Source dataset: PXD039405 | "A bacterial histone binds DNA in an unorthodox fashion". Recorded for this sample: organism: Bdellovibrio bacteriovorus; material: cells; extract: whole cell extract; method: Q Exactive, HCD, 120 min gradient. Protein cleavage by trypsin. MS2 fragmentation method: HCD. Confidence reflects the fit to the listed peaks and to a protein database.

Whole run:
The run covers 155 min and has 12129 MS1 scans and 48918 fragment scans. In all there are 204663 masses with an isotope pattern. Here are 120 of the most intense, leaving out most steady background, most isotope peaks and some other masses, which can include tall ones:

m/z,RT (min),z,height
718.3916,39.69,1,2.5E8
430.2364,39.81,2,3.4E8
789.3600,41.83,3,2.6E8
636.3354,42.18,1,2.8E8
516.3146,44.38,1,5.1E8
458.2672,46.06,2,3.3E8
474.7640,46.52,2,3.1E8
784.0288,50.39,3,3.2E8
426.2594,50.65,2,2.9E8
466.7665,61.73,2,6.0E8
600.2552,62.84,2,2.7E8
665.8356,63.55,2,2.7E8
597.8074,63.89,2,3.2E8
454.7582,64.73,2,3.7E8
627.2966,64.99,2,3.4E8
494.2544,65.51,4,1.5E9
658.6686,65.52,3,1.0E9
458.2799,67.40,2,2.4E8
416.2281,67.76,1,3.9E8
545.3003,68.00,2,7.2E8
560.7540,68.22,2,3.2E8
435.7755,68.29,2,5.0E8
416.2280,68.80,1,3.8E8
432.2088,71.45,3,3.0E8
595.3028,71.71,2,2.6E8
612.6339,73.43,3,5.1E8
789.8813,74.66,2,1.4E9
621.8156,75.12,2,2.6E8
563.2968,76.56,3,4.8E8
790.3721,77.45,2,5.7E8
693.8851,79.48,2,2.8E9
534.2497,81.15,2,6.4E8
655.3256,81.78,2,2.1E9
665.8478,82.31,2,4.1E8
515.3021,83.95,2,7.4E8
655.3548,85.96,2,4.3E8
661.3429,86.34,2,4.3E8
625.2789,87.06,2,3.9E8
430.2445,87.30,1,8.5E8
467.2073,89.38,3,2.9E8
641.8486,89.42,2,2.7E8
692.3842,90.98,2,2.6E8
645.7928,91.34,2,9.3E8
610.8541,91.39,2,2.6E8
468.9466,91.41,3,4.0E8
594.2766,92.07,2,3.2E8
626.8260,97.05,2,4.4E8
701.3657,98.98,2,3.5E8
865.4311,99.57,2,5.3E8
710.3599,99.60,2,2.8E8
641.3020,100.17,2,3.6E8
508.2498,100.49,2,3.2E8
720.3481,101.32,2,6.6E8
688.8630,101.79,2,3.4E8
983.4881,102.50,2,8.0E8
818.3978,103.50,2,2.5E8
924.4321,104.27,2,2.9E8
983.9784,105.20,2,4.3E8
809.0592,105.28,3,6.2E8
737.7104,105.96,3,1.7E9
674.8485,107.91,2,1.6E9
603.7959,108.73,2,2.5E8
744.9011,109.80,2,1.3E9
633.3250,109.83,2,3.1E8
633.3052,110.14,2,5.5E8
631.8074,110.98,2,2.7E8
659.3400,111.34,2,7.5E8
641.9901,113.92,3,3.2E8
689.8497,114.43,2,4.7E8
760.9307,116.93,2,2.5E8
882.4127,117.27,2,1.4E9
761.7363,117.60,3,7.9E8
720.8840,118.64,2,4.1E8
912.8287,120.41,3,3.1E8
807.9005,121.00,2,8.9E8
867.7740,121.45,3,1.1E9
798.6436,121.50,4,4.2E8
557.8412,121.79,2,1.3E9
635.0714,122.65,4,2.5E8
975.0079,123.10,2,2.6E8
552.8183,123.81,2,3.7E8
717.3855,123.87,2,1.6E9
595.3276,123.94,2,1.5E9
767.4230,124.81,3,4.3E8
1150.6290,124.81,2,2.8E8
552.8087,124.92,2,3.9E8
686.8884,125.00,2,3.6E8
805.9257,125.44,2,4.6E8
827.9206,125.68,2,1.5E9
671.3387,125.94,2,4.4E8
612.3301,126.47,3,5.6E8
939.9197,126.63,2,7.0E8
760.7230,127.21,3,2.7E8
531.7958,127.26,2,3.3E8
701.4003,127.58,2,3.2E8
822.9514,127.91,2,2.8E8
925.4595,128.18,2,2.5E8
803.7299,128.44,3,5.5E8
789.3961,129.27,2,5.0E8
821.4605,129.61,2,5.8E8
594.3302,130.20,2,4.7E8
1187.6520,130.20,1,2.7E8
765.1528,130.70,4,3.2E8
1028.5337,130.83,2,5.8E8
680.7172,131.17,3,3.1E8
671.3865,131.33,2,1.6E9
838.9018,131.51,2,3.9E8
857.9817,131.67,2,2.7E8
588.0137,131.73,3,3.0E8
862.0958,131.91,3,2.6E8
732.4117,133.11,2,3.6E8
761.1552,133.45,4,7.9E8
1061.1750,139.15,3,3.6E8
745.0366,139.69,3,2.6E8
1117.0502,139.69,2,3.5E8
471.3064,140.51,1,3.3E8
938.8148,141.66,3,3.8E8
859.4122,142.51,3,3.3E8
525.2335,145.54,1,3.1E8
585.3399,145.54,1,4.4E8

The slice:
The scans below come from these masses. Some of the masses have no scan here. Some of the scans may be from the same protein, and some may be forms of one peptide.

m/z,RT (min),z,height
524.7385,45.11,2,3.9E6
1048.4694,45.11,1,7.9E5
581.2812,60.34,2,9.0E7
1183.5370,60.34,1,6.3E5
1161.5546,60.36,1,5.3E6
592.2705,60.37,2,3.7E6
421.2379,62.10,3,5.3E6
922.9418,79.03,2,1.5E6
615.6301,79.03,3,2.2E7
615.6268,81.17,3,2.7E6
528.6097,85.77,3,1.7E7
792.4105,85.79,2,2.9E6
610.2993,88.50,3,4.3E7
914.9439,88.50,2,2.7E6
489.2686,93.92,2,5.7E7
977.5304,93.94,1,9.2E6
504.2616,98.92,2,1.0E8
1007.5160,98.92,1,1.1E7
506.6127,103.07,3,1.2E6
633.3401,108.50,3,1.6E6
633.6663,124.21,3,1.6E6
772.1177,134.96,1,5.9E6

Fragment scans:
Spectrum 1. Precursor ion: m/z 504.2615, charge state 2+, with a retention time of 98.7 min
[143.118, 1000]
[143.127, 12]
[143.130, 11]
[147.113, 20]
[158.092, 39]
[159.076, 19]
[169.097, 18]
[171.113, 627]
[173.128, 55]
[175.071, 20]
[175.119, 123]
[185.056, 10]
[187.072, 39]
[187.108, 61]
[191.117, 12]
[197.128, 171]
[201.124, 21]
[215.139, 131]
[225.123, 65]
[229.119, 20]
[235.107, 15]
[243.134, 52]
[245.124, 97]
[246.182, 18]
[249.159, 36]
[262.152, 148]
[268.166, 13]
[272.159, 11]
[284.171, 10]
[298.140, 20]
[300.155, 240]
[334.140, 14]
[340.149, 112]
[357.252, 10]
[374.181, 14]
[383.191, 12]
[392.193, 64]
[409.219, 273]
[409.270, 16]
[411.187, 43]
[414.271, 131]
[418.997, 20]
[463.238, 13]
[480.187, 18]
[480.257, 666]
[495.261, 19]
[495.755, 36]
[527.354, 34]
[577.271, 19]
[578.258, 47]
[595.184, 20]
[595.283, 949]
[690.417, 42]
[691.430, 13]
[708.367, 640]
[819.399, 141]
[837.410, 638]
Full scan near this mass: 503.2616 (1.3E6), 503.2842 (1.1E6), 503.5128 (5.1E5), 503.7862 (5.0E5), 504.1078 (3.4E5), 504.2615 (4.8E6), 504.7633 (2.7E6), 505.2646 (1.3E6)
Proposed peptide: GLEIDAFSR (confidence 99%)
Peak labels: 175.119: y(1) +R, 262.152: y(2) +S, 409.219: y(3) +F, 480.257: y(4) +A, 595.283: y(5) +D, 708.367: y(6) +I, 837.410: y(7) +E, 171.113: b(2) +GL, 300.155: b(3) +E, 158.092: y(1)-NH3, 245.124: y(2)-NH3, 392.193: y(3)-NH3, 577.271: y(5)-H2O, 578.258: y(5)-NH3, 819.399: y(7)-H2O, 143.118: a(2), 272.159: a(3), 495.261: p-H2O 2+, 159.076: internal DA-CO, 187.072: internal DA, 201.124: internal ID-CO, 215.139: internal LE-CO, 225.123: internal LE-H2O, 229.119: internal ID, 235.107: internal FS, 243.134: internal LE, 334.140: internal DAF

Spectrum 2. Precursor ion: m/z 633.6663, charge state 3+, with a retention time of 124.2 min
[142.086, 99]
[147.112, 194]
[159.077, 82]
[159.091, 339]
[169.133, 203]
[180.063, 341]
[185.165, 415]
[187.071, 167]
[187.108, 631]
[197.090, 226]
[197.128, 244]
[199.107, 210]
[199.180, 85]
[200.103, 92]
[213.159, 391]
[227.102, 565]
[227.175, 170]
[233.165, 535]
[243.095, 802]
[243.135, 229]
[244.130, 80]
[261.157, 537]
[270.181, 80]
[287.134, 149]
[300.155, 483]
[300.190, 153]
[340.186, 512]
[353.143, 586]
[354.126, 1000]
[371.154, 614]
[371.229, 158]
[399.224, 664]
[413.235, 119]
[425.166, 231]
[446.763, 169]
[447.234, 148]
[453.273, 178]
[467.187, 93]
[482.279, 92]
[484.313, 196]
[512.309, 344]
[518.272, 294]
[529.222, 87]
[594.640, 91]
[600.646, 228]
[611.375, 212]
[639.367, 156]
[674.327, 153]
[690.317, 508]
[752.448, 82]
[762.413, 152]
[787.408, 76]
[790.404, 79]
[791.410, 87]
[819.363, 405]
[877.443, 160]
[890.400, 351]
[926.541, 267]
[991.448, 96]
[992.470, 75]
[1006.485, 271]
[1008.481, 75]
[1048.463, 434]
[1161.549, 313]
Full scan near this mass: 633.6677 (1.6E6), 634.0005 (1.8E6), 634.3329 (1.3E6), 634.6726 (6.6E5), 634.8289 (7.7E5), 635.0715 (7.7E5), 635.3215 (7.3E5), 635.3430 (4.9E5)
Proposed peptide: VPELLK(cm)LGTAEGDAWNK (confidence 75%)
Peak labels: 147.112: y(1) +K, 261.157: y(2) +N, 447.234: y(3) +W, 518.272: y(4) +A, 690.317: y(6) +GD, 819.363: y(7) +E, 890.400: y(8) +A, 991.448: y(9) +T, 1048.463: y(10) +G, 1161.549: y(11) +L, 674.327: y(12) 2+ +K(cm), 787.408: y(14) 2+ +LL, 600.646: y(16) 3+ +PE, 197.128: b(2) +VP, 244.130: y(2)-NH3, 169.133: a(2), 340.186: internal PEL, 453.273: internal PELL, 639.367: internal PELLK(cm), 159.091: imm(W)

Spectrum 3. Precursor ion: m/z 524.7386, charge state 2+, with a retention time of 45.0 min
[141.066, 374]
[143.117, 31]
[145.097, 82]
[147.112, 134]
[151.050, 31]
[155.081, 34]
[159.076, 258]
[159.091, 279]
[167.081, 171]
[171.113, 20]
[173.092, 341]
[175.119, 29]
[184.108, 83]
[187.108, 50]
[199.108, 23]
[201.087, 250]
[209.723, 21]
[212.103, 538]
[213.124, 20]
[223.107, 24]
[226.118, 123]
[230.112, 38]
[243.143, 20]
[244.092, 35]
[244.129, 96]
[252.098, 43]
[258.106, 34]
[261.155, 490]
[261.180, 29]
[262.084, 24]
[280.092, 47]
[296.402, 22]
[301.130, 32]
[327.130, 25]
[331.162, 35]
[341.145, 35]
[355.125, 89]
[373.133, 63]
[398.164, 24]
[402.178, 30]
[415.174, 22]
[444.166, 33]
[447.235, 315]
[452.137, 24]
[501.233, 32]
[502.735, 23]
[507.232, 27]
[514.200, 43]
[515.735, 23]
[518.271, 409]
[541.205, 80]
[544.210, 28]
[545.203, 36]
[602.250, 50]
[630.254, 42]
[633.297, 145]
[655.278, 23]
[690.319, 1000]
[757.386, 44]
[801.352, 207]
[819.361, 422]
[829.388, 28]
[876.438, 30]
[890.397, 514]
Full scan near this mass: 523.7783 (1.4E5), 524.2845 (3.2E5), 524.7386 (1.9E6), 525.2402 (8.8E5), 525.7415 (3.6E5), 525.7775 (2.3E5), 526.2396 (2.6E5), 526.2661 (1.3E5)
Proposed peptide: GTAEGDAWNK (confidence 99%)
Peak labels: 147.112: y(1) +K, 261.155: y(2) +N, 447.235: y(3) +W, 518.271: y(4) +A, 633.297: y(5) +D, 690.319: y(6) +G, 819.361: y(7) +E, 890.397: y(8) +A, 159.076: b(2) +GT, 230.112: b(3) +A, 243.143: y(2)-H2O, 244.129: y(2)-NH3, 801.352: y(7)-H2O, 141.066: b(2)-H2O, 212.103: b(3)-H2O, 341.145: b(4)-H2O, 398.164: b(5)-H2O, 515.735: p-H2O 2+, 145.097: internal TA-CO, 155.081: internal TA-H2O, 173.092: internal TA, 201.087: internal AE, 244.092: internal GDA, 258.106: internal AEG, 301.130: internal WN, 373.133: internal AEGD, 159.091: imm(W)

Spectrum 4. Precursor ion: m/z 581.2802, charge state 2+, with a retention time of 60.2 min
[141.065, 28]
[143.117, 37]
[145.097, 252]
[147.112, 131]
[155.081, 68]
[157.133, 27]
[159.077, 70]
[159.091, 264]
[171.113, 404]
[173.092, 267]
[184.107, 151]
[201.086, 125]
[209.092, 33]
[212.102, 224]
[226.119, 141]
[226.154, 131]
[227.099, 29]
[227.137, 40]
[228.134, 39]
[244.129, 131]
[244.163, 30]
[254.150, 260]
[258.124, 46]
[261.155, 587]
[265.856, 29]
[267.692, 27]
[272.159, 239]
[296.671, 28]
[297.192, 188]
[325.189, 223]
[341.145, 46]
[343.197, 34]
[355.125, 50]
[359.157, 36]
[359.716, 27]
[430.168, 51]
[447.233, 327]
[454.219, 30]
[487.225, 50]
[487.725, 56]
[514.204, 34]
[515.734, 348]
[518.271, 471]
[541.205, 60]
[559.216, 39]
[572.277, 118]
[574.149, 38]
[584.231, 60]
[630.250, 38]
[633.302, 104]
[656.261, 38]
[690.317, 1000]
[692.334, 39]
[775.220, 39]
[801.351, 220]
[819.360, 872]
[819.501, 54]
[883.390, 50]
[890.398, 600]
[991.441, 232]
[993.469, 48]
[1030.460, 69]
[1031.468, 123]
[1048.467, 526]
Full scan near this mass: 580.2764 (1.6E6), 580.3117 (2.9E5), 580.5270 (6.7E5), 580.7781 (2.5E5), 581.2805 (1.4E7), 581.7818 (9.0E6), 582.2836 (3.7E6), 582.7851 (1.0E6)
Compared with scan 3, this peptide measures about 113.08 Da heavier. Recurring here: scan 3's y(1), y(2), y(3), y(4), y(5), y(6), y(7) and y(8). Moved by the same mass: that scan's b(2) to 272.159 (b(3) here), b(3) to 343.197 (b(4) here).
Proposed peptide: LGTAEGDAWNK (confidence 99%)
Peak labels: 147.112: y(1) +K, 261.155: y(2) +N, 447.233: y(3) +W, 518.271: y(4) +A, 633.302: y(5) +D, 690.317: y(6) +G, 819.360: y(7) +E, 890.398: y(8) +A, 991.441: y(9) +T, 1048.467: y(10) +G, 171.113: b(2) +LG, 272.159: b(3) +T, 343.197: b(4) +A, 244.129: y(2)-NH3, 801.351: y(7)-H2O, 487.225: y(9)-H2O 2+, 1030.460: y(10)-H2O, 515.734: y(10)-H2O 2+, 254.150: b(3)-H2O, 325.189: b(4)-H2O, 883.390: b(9)-H2O, 143.117: a(2), 244.163: a(3), 572.277: p-H2O 2+, 141.065: internal GT-H2O, 145.097: internal TA-CO, 155.081: internal TA-H2O, 159.077: internal GT, 173.092: internal TA, 201.086: internal AE, 258.124: internal AW, 359.157: internal GTAE, 430.168: internal GDAW, 159.091: imm(W), 487.725: y(9)-H2O 2+ isotope

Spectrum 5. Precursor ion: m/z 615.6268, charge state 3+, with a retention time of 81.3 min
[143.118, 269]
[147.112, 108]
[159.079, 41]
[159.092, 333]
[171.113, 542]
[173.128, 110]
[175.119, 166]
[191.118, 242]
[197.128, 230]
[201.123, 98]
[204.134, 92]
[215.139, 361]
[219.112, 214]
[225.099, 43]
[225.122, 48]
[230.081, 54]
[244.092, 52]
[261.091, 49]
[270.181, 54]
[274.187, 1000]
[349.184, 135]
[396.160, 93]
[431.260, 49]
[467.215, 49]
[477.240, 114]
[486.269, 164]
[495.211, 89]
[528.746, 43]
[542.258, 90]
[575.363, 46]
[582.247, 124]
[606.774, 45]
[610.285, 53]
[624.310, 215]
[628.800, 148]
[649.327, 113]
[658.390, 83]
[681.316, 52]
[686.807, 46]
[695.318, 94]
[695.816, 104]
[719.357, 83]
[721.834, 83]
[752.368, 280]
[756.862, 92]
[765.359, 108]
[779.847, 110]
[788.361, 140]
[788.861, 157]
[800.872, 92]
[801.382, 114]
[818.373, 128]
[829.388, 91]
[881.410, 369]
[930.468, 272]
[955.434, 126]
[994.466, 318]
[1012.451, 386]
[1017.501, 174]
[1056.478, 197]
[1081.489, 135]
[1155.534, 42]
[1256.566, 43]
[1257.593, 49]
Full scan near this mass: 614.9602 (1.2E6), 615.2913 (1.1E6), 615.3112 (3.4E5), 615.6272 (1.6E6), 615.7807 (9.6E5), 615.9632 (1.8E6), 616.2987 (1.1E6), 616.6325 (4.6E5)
Proposed peptide: VAVWGNHSPTM(ox)YPDVR (confidence 90%)
Peak labels: 175.119: y(1) +R, 274.187: y(2) +V, 486.269: y(4) +PD, 649.327: y(5) +Y, 994.466: y(8) +PTM(ox), 1081.489: y(9) +S, 695.318: y(12) 2+ +GNH, 788.361: y(13) 2+ +W, 171.113: b(2) +VA, 270.181: b(3) +V, 1017.501: y(9)-CH4SO, 686.807: y(12)-NH3 2+, 779.847: y(13)-NH3 2+, 829.388: y(14)-NH3 2+, 930.468: b(9)-H2O, 143.118: a(2), 396.160: internal GNHS, 495.211: internal WGNH, 159.092: imm(W), 695.816: y(12) 2+ isotope, 788.861: y(13) 2+ isotope

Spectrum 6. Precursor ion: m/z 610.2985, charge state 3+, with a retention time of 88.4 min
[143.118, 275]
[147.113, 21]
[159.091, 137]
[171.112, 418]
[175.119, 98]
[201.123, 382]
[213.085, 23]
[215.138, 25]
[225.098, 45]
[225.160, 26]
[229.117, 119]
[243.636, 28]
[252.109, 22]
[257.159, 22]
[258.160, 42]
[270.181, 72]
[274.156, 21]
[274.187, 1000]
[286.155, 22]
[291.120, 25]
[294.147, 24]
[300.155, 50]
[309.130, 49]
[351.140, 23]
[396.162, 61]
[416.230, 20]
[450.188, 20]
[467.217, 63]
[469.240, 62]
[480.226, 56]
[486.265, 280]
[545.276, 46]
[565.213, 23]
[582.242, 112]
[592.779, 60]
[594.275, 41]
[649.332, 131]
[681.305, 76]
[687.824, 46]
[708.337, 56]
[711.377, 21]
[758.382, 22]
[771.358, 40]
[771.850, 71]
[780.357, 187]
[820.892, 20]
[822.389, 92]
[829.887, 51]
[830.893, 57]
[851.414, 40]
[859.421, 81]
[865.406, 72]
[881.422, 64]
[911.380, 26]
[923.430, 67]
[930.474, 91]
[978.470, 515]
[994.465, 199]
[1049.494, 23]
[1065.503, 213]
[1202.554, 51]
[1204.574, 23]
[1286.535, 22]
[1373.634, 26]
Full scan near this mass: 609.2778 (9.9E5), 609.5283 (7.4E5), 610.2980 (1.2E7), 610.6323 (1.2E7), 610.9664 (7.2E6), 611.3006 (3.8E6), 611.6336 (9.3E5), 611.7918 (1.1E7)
Compared with scan 5, the neutral mass is about 15.98 Da lighter. The peaks in common include that scan's b(2), b(3), y(1), y(2), y(4) and y(5). Shifted by that mass: scan 5's y(8) to 978.470, y(9) to 1065.503.
Proposed peptide: VAVWGNHSPTMYPDVR (confidence 99%)
Peak labels: 175.119: y(1) +R, 274.187: y(2) +V, 486.265: y(4) +PD, 243.636: y(4) 2+, 649.332: y(5) +Y, 881.422: y(7) +TM, 978.470: y(8) +P, 1065.503: y(9) +S, 1202.554: y(10) +H, 1373.634: y(12) +GN, 829.887: y(14) 2+ +VW, 865.406: y(15) 2+ +A, 171.112: b(2) +VA, 270.181: b(3) +V, 851.414: b(8), 257.159: y(2)-NH3, 469.240: y(4)-NH3, 592.779: y(10)-H2O 2+, 771.358: y(13)-H2O 2+, 771.850: y(13)-NH3 2+, 820.892: y(14)-H2O 2+, 143.118: a(2), 213.085: internal PD, 225.098: internal HS, 252.109: internal NH, 258.160: internal VW-CO, 286.155: internal VW, 309.130: internal GNH, 396.162: internal GNHS, 159.091: imm(W)

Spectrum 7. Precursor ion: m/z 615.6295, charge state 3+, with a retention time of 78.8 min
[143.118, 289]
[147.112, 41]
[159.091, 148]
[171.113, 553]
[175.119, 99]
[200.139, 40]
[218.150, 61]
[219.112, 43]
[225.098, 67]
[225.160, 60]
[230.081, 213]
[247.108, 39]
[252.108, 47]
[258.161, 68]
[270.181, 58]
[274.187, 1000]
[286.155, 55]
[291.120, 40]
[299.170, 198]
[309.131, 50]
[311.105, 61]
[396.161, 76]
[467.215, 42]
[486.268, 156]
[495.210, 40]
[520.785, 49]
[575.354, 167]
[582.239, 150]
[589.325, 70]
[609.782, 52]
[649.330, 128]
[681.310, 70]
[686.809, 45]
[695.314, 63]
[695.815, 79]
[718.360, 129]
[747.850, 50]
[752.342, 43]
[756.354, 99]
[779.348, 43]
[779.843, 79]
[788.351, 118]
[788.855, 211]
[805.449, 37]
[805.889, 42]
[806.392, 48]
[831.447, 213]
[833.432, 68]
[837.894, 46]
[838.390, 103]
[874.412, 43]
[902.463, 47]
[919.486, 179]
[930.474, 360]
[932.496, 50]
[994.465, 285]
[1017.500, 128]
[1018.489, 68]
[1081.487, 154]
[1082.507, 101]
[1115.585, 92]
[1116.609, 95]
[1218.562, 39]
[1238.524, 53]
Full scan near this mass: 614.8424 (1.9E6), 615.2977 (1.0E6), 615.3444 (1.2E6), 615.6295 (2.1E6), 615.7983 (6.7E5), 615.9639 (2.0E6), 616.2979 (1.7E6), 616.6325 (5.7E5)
The same precursor as scan 5, but 3 min earlier. Recurring here: that scan's b(3), y(1), y(2), y(4), y(5), y(8), y(12) 2+ and y(13) 2+.
Proposed peptide: VAVWGNHSPTM(ox)YPDVR (confidence 99%)
Peak labels: 175.119: y(1) +R, 274.187: y(2) +V, 486.268: y(4) +PD, 649.330: y(5) +Y, 994.465: y(8) +PTM(ox), 1218.562: y(10) +HS, 609.782: y(10) 2+, 695.314: y(12) 2+ +GN, 788.351: y(13) 2+ +W, 837.894: y(14) 2+ +V, 171.113: b(2) +VA, 270.181: b(3) +V, 1017.500: y(9)-CH4SO, 756.354: y(13)-CH4SO 2+, 779.843: y(13)-NH3 2+, 805.889: y(14)-CH4SO 2+, 143.118: a(2), 225.098: internal HS, 252.108: internal NH, 258.161: internal VW-CO, 286.155: internal VW, 309.131: internal GNH, 311.105: internal M(ox)Y, 396.161: internal GNHS, 495.210: internal WGNH, 159.091: imm(W), 695.815: y(12) 2+ isotope, 788.855: y(13) 2+ isotope, 806.392: y(14)-CH4SO 2+ isotope
Apparently also in the isolation window: IGQVIEAEEIK/2 at m/z 614.84, with 147.112: y(1), 299.170: b(3), 718.360: y(6), 831.447: y(7), 1115.585: y(10)

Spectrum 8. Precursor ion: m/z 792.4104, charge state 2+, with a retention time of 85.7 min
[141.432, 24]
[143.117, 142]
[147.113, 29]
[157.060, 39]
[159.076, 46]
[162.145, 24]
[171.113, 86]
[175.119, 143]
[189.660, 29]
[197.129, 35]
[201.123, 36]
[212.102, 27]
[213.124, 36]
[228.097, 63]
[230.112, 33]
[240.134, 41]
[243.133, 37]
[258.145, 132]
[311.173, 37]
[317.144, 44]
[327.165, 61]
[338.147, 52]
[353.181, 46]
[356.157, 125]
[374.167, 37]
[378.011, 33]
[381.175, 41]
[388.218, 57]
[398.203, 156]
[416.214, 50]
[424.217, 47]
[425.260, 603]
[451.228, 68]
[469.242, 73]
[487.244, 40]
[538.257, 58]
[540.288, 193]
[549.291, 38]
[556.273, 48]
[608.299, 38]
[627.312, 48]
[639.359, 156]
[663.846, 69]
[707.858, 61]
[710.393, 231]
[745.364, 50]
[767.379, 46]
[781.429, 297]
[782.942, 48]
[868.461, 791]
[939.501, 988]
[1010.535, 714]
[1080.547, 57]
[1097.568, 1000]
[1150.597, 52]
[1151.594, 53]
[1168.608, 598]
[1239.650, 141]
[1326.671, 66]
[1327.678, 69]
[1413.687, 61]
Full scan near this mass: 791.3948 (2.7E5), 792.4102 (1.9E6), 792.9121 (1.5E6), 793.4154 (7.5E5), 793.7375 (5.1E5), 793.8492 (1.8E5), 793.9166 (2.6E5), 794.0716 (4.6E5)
Proposed peptide: GLSSAASAASAAVDHIR (confidence 99%)
Peak labels: 175.119: y(1) +R, 425.260: y(3) +HI, 540.288: y(4) +D, 639.359: y(5) +V, 710.393: y(6) +A, 781.429: y(7) +A, 868.461: y(8) +S, 939.501: y(9) +A, 1010.535: y(10) +A, 1097.568: y(11) +S, 549.291: y(11) 2+, 1168.608: y(12) +A, 1239.650: y(13) +A, 1326.671: y(14) +S, 663.846: y(14) 2+, 171.113: b(2) +GL, 258.145: b(3) +S, 416.214: b(5) +SA, 487.244: b(6) +A, 1080.547: y(11)-NH3, 1150.597: y(12)-H2O, 240.134: b(3)-H2O, 327.165: b(4)-H2O, 398.203: b(5)-H2O, 469.242: b(6)-H2O, 556.273: b(7)-H2O, 627.312: b(8)-H2O, 143.117: a(2), 388.218: a(5), 159.076: internal SA, 201.123: internal LS, 212.102: internal SAA-H2O, 230.112: internal SAA, 317.144: internal SSAA, 1151.594: y(12)-H2O isotope, 1327.678: y(14) isotope

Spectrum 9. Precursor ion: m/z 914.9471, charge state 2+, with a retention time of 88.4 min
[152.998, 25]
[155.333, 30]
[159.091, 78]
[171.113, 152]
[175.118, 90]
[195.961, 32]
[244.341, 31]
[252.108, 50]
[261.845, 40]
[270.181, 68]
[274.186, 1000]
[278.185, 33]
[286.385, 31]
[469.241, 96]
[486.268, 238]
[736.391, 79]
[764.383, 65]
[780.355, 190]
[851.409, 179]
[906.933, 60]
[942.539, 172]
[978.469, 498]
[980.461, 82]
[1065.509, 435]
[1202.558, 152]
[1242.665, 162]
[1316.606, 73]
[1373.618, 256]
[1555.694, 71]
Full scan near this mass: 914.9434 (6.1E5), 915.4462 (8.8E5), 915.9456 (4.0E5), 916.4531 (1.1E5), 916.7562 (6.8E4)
The same neutral mass as scan 6, in a different charge state and at about the same time. The peaks in common include that scan's b(8), y(1), y(2), y(4), y(8), y(9), y(10) and y(12).
Proposed peptide: VAVWGNHSPTMYPDVR (confidence 98%)
Peak labels: 175.118: y(1) +R, 274.186: y(2) +V, 486.268: y(4) +PD, 978.469: y(8), 1065.509: y(9) +S, 1202.558: y(10) +H, 1316.606: y(11) +N, 1373.618: y(12) +G, 780.355: y(13) 2+ +W, 171.113: b(2) +VA, 270.181: b(3) +V, 764.383: b(7), 851.409: b(8) +S, 1555.694: b(14), 469.241: y(4)-NH3, 736.391: a(7), 252.108: internal NH, 159.091: imm(W)

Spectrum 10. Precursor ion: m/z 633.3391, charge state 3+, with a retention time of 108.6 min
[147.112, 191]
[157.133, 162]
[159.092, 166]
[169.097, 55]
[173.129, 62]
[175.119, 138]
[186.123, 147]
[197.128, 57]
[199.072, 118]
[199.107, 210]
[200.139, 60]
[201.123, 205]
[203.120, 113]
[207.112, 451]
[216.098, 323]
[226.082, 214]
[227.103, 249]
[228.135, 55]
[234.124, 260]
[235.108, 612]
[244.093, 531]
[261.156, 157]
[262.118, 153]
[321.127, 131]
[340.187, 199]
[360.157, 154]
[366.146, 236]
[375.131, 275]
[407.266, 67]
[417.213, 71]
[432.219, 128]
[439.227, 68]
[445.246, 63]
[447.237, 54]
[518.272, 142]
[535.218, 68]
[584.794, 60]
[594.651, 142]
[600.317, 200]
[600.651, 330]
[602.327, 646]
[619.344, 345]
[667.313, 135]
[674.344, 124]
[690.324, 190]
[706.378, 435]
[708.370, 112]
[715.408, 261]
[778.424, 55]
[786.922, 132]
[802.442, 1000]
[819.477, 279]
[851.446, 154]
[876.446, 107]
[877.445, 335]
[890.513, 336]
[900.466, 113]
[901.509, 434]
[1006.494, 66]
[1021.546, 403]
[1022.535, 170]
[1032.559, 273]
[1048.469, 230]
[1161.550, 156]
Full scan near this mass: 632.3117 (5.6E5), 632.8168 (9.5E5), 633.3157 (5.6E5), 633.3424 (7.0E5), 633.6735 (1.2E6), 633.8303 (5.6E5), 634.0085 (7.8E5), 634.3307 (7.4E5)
Proposed peptide: VPELLK(cam)LGTAEGDAWNK (confidence 40%)
Peak labels: 147.112: y(1) +K, 261.156: y(2) +N, 447.237: y(3) +W, 518.272: y(4) +A, 690.324: y(6) +GD, 1048.469: y(10), 1161.550: y(11) +L, 786.922: y(14) 2+ +LLK(cam), 851.446: y(15) 2+ +E, 600.317: y(16) 3+ +P, 197.128: b(2) +VP, 876.446: b(16) 2+, 159.092: imm(W), 600.651: y(16) 3+ isotope

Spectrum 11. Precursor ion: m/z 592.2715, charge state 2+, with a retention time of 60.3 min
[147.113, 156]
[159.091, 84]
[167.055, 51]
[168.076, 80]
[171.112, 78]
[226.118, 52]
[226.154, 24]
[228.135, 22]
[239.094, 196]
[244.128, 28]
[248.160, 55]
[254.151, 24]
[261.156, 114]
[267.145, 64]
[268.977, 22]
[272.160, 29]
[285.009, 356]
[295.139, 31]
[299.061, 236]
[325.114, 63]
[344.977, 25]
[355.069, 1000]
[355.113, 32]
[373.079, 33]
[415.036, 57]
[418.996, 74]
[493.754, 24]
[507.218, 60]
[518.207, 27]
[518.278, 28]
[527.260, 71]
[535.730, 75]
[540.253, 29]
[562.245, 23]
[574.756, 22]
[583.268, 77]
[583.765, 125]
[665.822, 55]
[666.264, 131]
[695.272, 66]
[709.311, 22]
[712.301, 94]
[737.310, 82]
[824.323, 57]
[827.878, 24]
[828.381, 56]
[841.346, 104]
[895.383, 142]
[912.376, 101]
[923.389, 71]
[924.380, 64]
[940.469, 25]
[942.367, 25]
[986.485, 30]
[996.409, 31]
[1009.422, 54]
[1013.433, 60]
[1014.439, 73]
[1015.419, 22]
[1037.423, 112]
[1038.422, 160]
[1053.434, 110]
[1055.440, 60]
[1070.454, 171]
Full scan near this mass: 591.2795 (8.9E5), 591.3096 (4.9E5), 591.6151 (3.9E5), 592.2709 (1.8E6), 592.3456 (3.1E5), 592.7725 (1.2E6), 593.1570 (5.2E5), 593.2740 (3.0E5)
Against scan 4, this peptide measures about 21.98 Da heavier. Shared peaks include scan 4's b(2), b(3), y(1), y(2) and y(4). Moved by the same mass: scan 4's y(6) to 712.301, y(7) to 841.346, y(8) to 912.376, y(9) to 1013.433, y(10) to 1070.454.
Proposed peptide: LGTAEGDAWNK plus a sodium ion in place of a proton (+21.982 Da), site not determined (confidence 90%)
Peak labels: 147.113: y(1) +K, 261.156: y(2) +N, 518.278: y(4) +AW, 712.301: y(6) +GD(na), 841.346: y(7) +E, 912.376: y(8) +A, 1013.433: y(9) +T, 507.218: y(9) 2+, 1070.454: y(10) +G, 535.730: y(10) 2+, 171.112: b(2) +LG, 272.160: b(3) +T, 666.264: b(7), 737.310: b(8) +A, 923.389: b(9) +W, 1037.423: b(10) +N, 244.128: y(2)-NH3, 695.272: y(6)-NH3, 824.323: y(7)-NH3, 996.409: y(9)-NH3, 1053.434: y(10)-NH3, 254.151: b(3)-H2O, 709.311: a(8), 583.268: p-H2O 2+, 583.765: p-NH3 2+, 159.091: imm(W), 1014.439: y(9) isotope

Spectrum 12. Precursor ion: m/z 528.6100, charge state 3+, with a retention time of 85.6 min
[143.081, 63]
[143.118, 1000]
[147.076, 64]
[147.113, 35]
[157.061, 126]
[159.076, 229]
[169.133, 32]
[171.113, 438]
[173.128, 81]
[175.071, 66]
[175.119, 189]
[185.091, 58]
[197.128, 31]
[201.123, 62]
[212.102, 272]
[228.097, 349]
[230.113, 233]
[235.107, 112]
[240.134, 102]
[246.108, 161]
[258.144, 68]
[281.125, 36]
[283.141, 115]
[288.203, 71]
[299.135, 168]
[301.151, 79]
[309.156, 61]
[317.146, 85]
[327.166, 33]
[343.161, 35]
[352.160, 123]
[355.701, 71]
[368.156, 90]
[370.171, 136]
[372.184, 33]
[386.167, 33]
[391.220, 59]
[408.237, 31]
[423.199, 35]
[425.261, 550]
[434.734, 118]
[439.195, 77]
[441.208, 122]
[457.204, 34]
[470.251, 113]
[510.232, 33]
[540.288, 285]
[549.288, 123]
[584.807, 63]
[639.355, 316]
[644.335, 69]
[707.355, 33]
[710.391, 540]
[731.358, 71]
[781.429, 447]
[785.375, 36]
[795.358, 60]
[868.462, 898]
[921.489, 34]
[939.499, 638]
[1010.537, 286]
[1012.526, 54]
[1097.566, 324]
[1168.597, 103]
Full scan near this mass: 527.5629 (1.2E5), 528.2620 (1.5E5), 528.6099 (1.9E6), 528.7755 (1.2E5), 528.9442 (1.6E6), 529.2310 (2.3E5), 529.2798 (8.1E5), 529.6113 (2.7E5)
Same neutral mass as scan 8, at another charge and at about the same time. The peaks in common include that scan's y(6), y(7), y(8), y(9), y(10), y(11), y(11) 2+ and y(12).
Proposed peptide: GLSSAASAASAAVDHIR (confidence 99%)
Peak labels: 175.119: y(1) +R, 288.203: y(2) +I, 425.261: y(3) +H, 540.288: y(4) +D, 639.355: y(5) +V, 710.391: y(6) +A, 355.701: y(6) 2+, 781.429: y(7) +A, 391.220: y(7) 2+, 868.462: y(8) +S, 434.734: y(8) 2+, 939.499: y(9) +A, 470.251: y(9) 2+, 1010.537: y(10) +A, 1097.566: y(11) +S, 549.288: y(11) 2+, 1168.597: y(12) +A, 584.807: y(12) 2+, 707.355: y(15) 2+ +SSA, 171.113: b(2) +GL, 258.144: b(3) +S, 408.237: y(3)-NH3, 921.489: y(9)-H2O, 240.134: b(3)-H2O, 327.166: b(4)-H2O, 785.375: b(10)-H2O, 143.118: a(2), 143.081: internal AA, 147.076: internal SS-CO, 157.061: internal SS-H2O, 159.076: internal SA, 173.128: internal LS-CO, 175.071: internal SS, 201.123: internal LS, 212.102: internal SAA-H2O, 228.097: internal SSA-H2O, 230.113: internal SAA, 246.108: internal SSA, 301.151: internal AASA, 317.146: internal SSAA, 352.160: internal VDH, 423.199: internal AVDH

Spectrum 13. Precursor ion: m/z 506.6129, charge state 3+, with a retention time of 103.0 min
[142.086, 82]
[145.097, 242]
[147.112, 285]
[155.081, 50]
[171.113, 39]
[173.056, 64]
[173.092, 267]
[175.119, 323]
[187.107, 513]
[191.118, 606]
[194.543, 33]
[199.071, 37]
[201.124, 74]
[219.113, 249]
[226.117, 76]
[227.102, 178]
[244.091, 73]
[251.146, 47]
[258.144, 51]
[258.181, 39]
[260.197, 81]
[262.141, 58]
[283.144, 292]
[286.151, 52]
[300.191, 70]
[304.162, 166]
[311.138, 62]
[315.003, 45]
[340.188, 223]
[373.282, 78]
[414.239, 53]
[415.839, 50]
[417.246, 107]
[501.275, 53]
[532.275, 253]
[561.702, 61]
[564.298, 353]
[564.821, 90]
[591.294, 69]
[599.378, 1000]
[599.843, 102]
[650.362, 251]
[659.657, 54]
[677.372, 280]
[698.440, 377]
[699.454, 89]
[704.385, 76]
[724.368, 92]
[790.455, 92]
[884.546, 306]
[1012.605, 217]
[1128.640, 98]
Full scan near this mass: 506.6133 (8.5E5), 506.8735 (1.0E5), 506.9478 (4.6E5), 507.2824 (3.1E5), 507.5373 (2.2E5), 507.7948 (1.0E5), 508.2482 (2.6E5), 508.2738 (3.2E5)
Proposed peptide: FATADGAK(cm)VPELLK (confidence 75%)
Peak labels: 147.112: y(1) +K, 260.197: y(2) +L, 373.282: y(3) +L, 599.378: y(5) +PE, 300.191: y(5) 2+, 698.440: y(6) +V, 884.546: y(7) +K(cm), 1012.605: y(9) +GA, 599.843: y(11) 2+ +AD, 650.362: y(12) 2+ +T, 219.113: b(2) +FA, 677.372: y(13)-NH3 2+, 191.118: a(2), 145.097: internal AT-CO, 155.081: internal AT-H2O, 173.056: internal DG, 173.092: internal AT, 227.102: internal PE, 244.091: internal ADG, 258.144: internal AK(cm), 340.188: internal PEL

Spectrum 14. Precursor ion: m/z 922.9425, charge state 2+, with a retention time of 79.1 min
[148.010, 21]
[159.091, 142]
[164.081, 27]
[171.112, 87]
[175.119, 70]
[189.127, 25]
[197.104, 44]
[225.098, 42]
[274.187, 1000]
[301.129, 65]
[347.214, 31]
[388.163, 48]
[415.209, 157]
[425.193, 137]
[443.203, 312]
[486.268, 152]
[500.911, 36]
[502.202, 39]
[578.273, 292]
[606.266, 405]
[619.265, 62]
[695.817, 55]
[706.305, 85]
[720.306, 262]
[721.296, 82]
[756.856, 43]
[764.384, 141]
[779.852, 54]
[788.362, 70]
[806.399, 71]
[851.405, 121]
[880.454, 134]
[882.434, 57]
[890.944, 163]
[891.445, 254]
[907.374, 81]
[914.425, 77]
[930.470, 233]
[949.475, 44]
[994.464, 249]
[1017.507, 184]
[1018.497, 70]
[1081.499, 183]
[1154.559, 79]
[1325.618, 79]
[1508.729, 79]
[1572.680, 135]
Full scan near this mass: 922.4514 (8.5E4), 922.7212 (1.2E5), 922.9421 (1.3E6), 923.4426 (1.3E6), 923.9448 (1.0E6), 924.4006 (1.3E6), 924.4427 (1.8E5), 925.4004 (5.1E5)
The same neutral mass as scan 7, in a different charge state and at about the same time. Recurring here: scan 7's b(2), y(1), y(2), y(4) and y(8).
Proposed peptide: VAVWGNHSPTM(ox)YPDVR (confidence 90%)
Peak labels: 175.119: y(1) +R, 274.187: y(2) +V, 486.268: y(4) +PD, 994.464: y(8), 1081.499: y(9) +S, 171.112: b(2) +VA, 764.384: b(7), 930.470: y(8)-CH4SO, 1154.559: y(10)-CH4SO, 1325.618: y(12)-CH4SO, 890.944: p-CH4SO 2+, 914.425: p-NH3 2+, 197.104: internal HS-CO, 225.098: internal HS, 159.091: imm(W), 891.445: p-CH4SO 2+ isotope

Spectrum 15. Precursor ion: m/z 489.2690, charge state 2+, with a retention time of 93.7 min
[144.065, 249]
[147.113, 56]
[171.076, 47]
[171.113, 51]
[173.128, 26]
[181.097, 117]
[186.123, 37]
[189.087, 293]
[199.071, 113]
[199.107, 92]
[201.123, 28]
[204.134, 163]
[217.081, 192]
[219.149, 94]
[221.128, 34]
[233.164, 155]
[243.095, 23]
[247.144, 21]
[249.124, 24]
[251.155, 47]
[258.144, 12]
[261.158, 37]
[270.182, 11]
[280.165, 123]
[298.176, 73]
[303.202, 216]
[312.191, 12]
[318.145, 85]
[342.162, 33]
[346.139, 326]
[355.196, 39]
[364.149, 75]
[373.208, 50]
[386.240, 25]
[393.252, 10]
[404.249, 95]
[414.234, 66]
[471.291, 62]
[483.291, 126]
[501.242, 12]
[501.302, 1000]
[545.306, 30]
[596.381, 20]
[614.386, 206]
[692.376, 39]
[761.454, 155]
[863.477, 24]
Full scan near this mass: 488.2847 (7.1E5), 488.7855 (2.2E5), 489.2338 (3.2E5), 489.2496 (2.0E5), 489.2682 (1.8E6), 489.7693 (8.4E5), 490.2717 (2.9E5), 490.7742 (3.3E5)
Proposed peptide: DTFIPTVGK (confidence 99%)
Peak labels: 147.113: y(1) +K, 204.134: y(2) +G, 303.202: y(3) +V, 404.249: y(4) +T, 501.302: y(5) +P, 251.155: y(5) 2+, 614.386: y(6) +I, 761.454: y(7) +F, 217.081: b(2) +DT, 364.149: b(3) +F, 186.123: y(2)-H2O, 386.240: y(4)-H2O, 483.291: y(5)-H2O, 596.381: y(6)-H2O, 199.071: b(2)-H2O, 346.139: b(3)-H2O, 189.087: a(2), 171.113: internal PT-CO, 173.128: internal TV-CO, 181.097: internal PT-H2O, 199.107: internal PT, 201.123: internal TV, 221.128: internal TF-CO, 233.164: internal FI-CO, 249.124: internal TF, 258.144: internal TVG, 261.158: internal FI, 280.165: internal PTV-H2O, 298.176: internal PTV, 312.191: internal IPT, 355.196: internal PTVG

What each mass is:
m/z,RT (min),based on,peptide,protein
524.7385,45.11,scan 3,GTAEGDAWNK,mdh
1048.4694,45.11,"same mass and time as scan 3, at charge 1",GTAEGDAWNK,mdh
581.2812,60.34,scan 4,LGTAEGDAWNK,mdh
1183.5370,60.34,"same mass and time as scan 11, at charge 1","LGTAEGDAWNK, carrying a sodium ion in place of a proton (+21.982 Da) at an undetermined site",mdh
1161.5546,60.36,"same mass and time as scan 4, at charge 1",LGTAEGDAWNK,mdh
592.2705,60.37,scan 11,LGTAEGDAWNK with a sodium ion in place of a proton (+21.982 Da); the site is not settled,mdh
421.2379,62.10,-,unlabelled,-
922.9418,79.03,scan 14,VAVWGNHSPTM(ox)YPDVR,mdh
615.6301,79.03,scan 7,VAVWGNHSPTM(ox)YPDVR,mdh
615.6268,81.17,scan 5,VAVWGNHSPTM(ox)YPDVR,mdh
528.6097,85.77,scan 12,GLSSAASAASAAVDHIR,mdh
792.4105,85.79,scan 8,GLSSAASAASAAVDHIR,mdh
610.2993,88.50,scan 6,VAVWGNHSPTMYPDVR,mdh
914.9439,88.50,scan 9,VAVWGNHSPTMYPDVR,mdh
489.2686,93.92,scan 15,DTFIPTVGK,mdh
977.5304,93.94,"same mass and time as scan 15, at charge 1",DTFIPTVGK,mdh
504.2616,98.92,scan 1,GLEIDAFSR,mdh
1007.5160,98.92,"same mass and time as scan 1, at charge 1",GLEIDAFSR,mdh
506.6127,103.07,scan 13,FATADGAK(cm)VPELLK (uncertain),"mdh, if the peptide is right"
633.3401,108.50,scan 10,VPELLK(cam)LGTAEGDAWNK (only a guess),"mdh, if the peptide is right"
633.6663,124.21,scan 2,VPELLK(cm)LGTAEGDAWNK (uncertain),"mdh, if the peptide is right"
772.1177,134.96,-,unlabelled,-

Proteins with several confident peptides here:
- Scans 1, 3, 4, 5, 6, 7, 8, 9, 11, 12, 14 and 15: 6 peptides of Malate dehydrogenase (mdh, P61973). These scans cover residues 186-201, 216-235, 245-261 and 306-314 of its 335 residues. Scans 2, 10 and 13 may belong here too.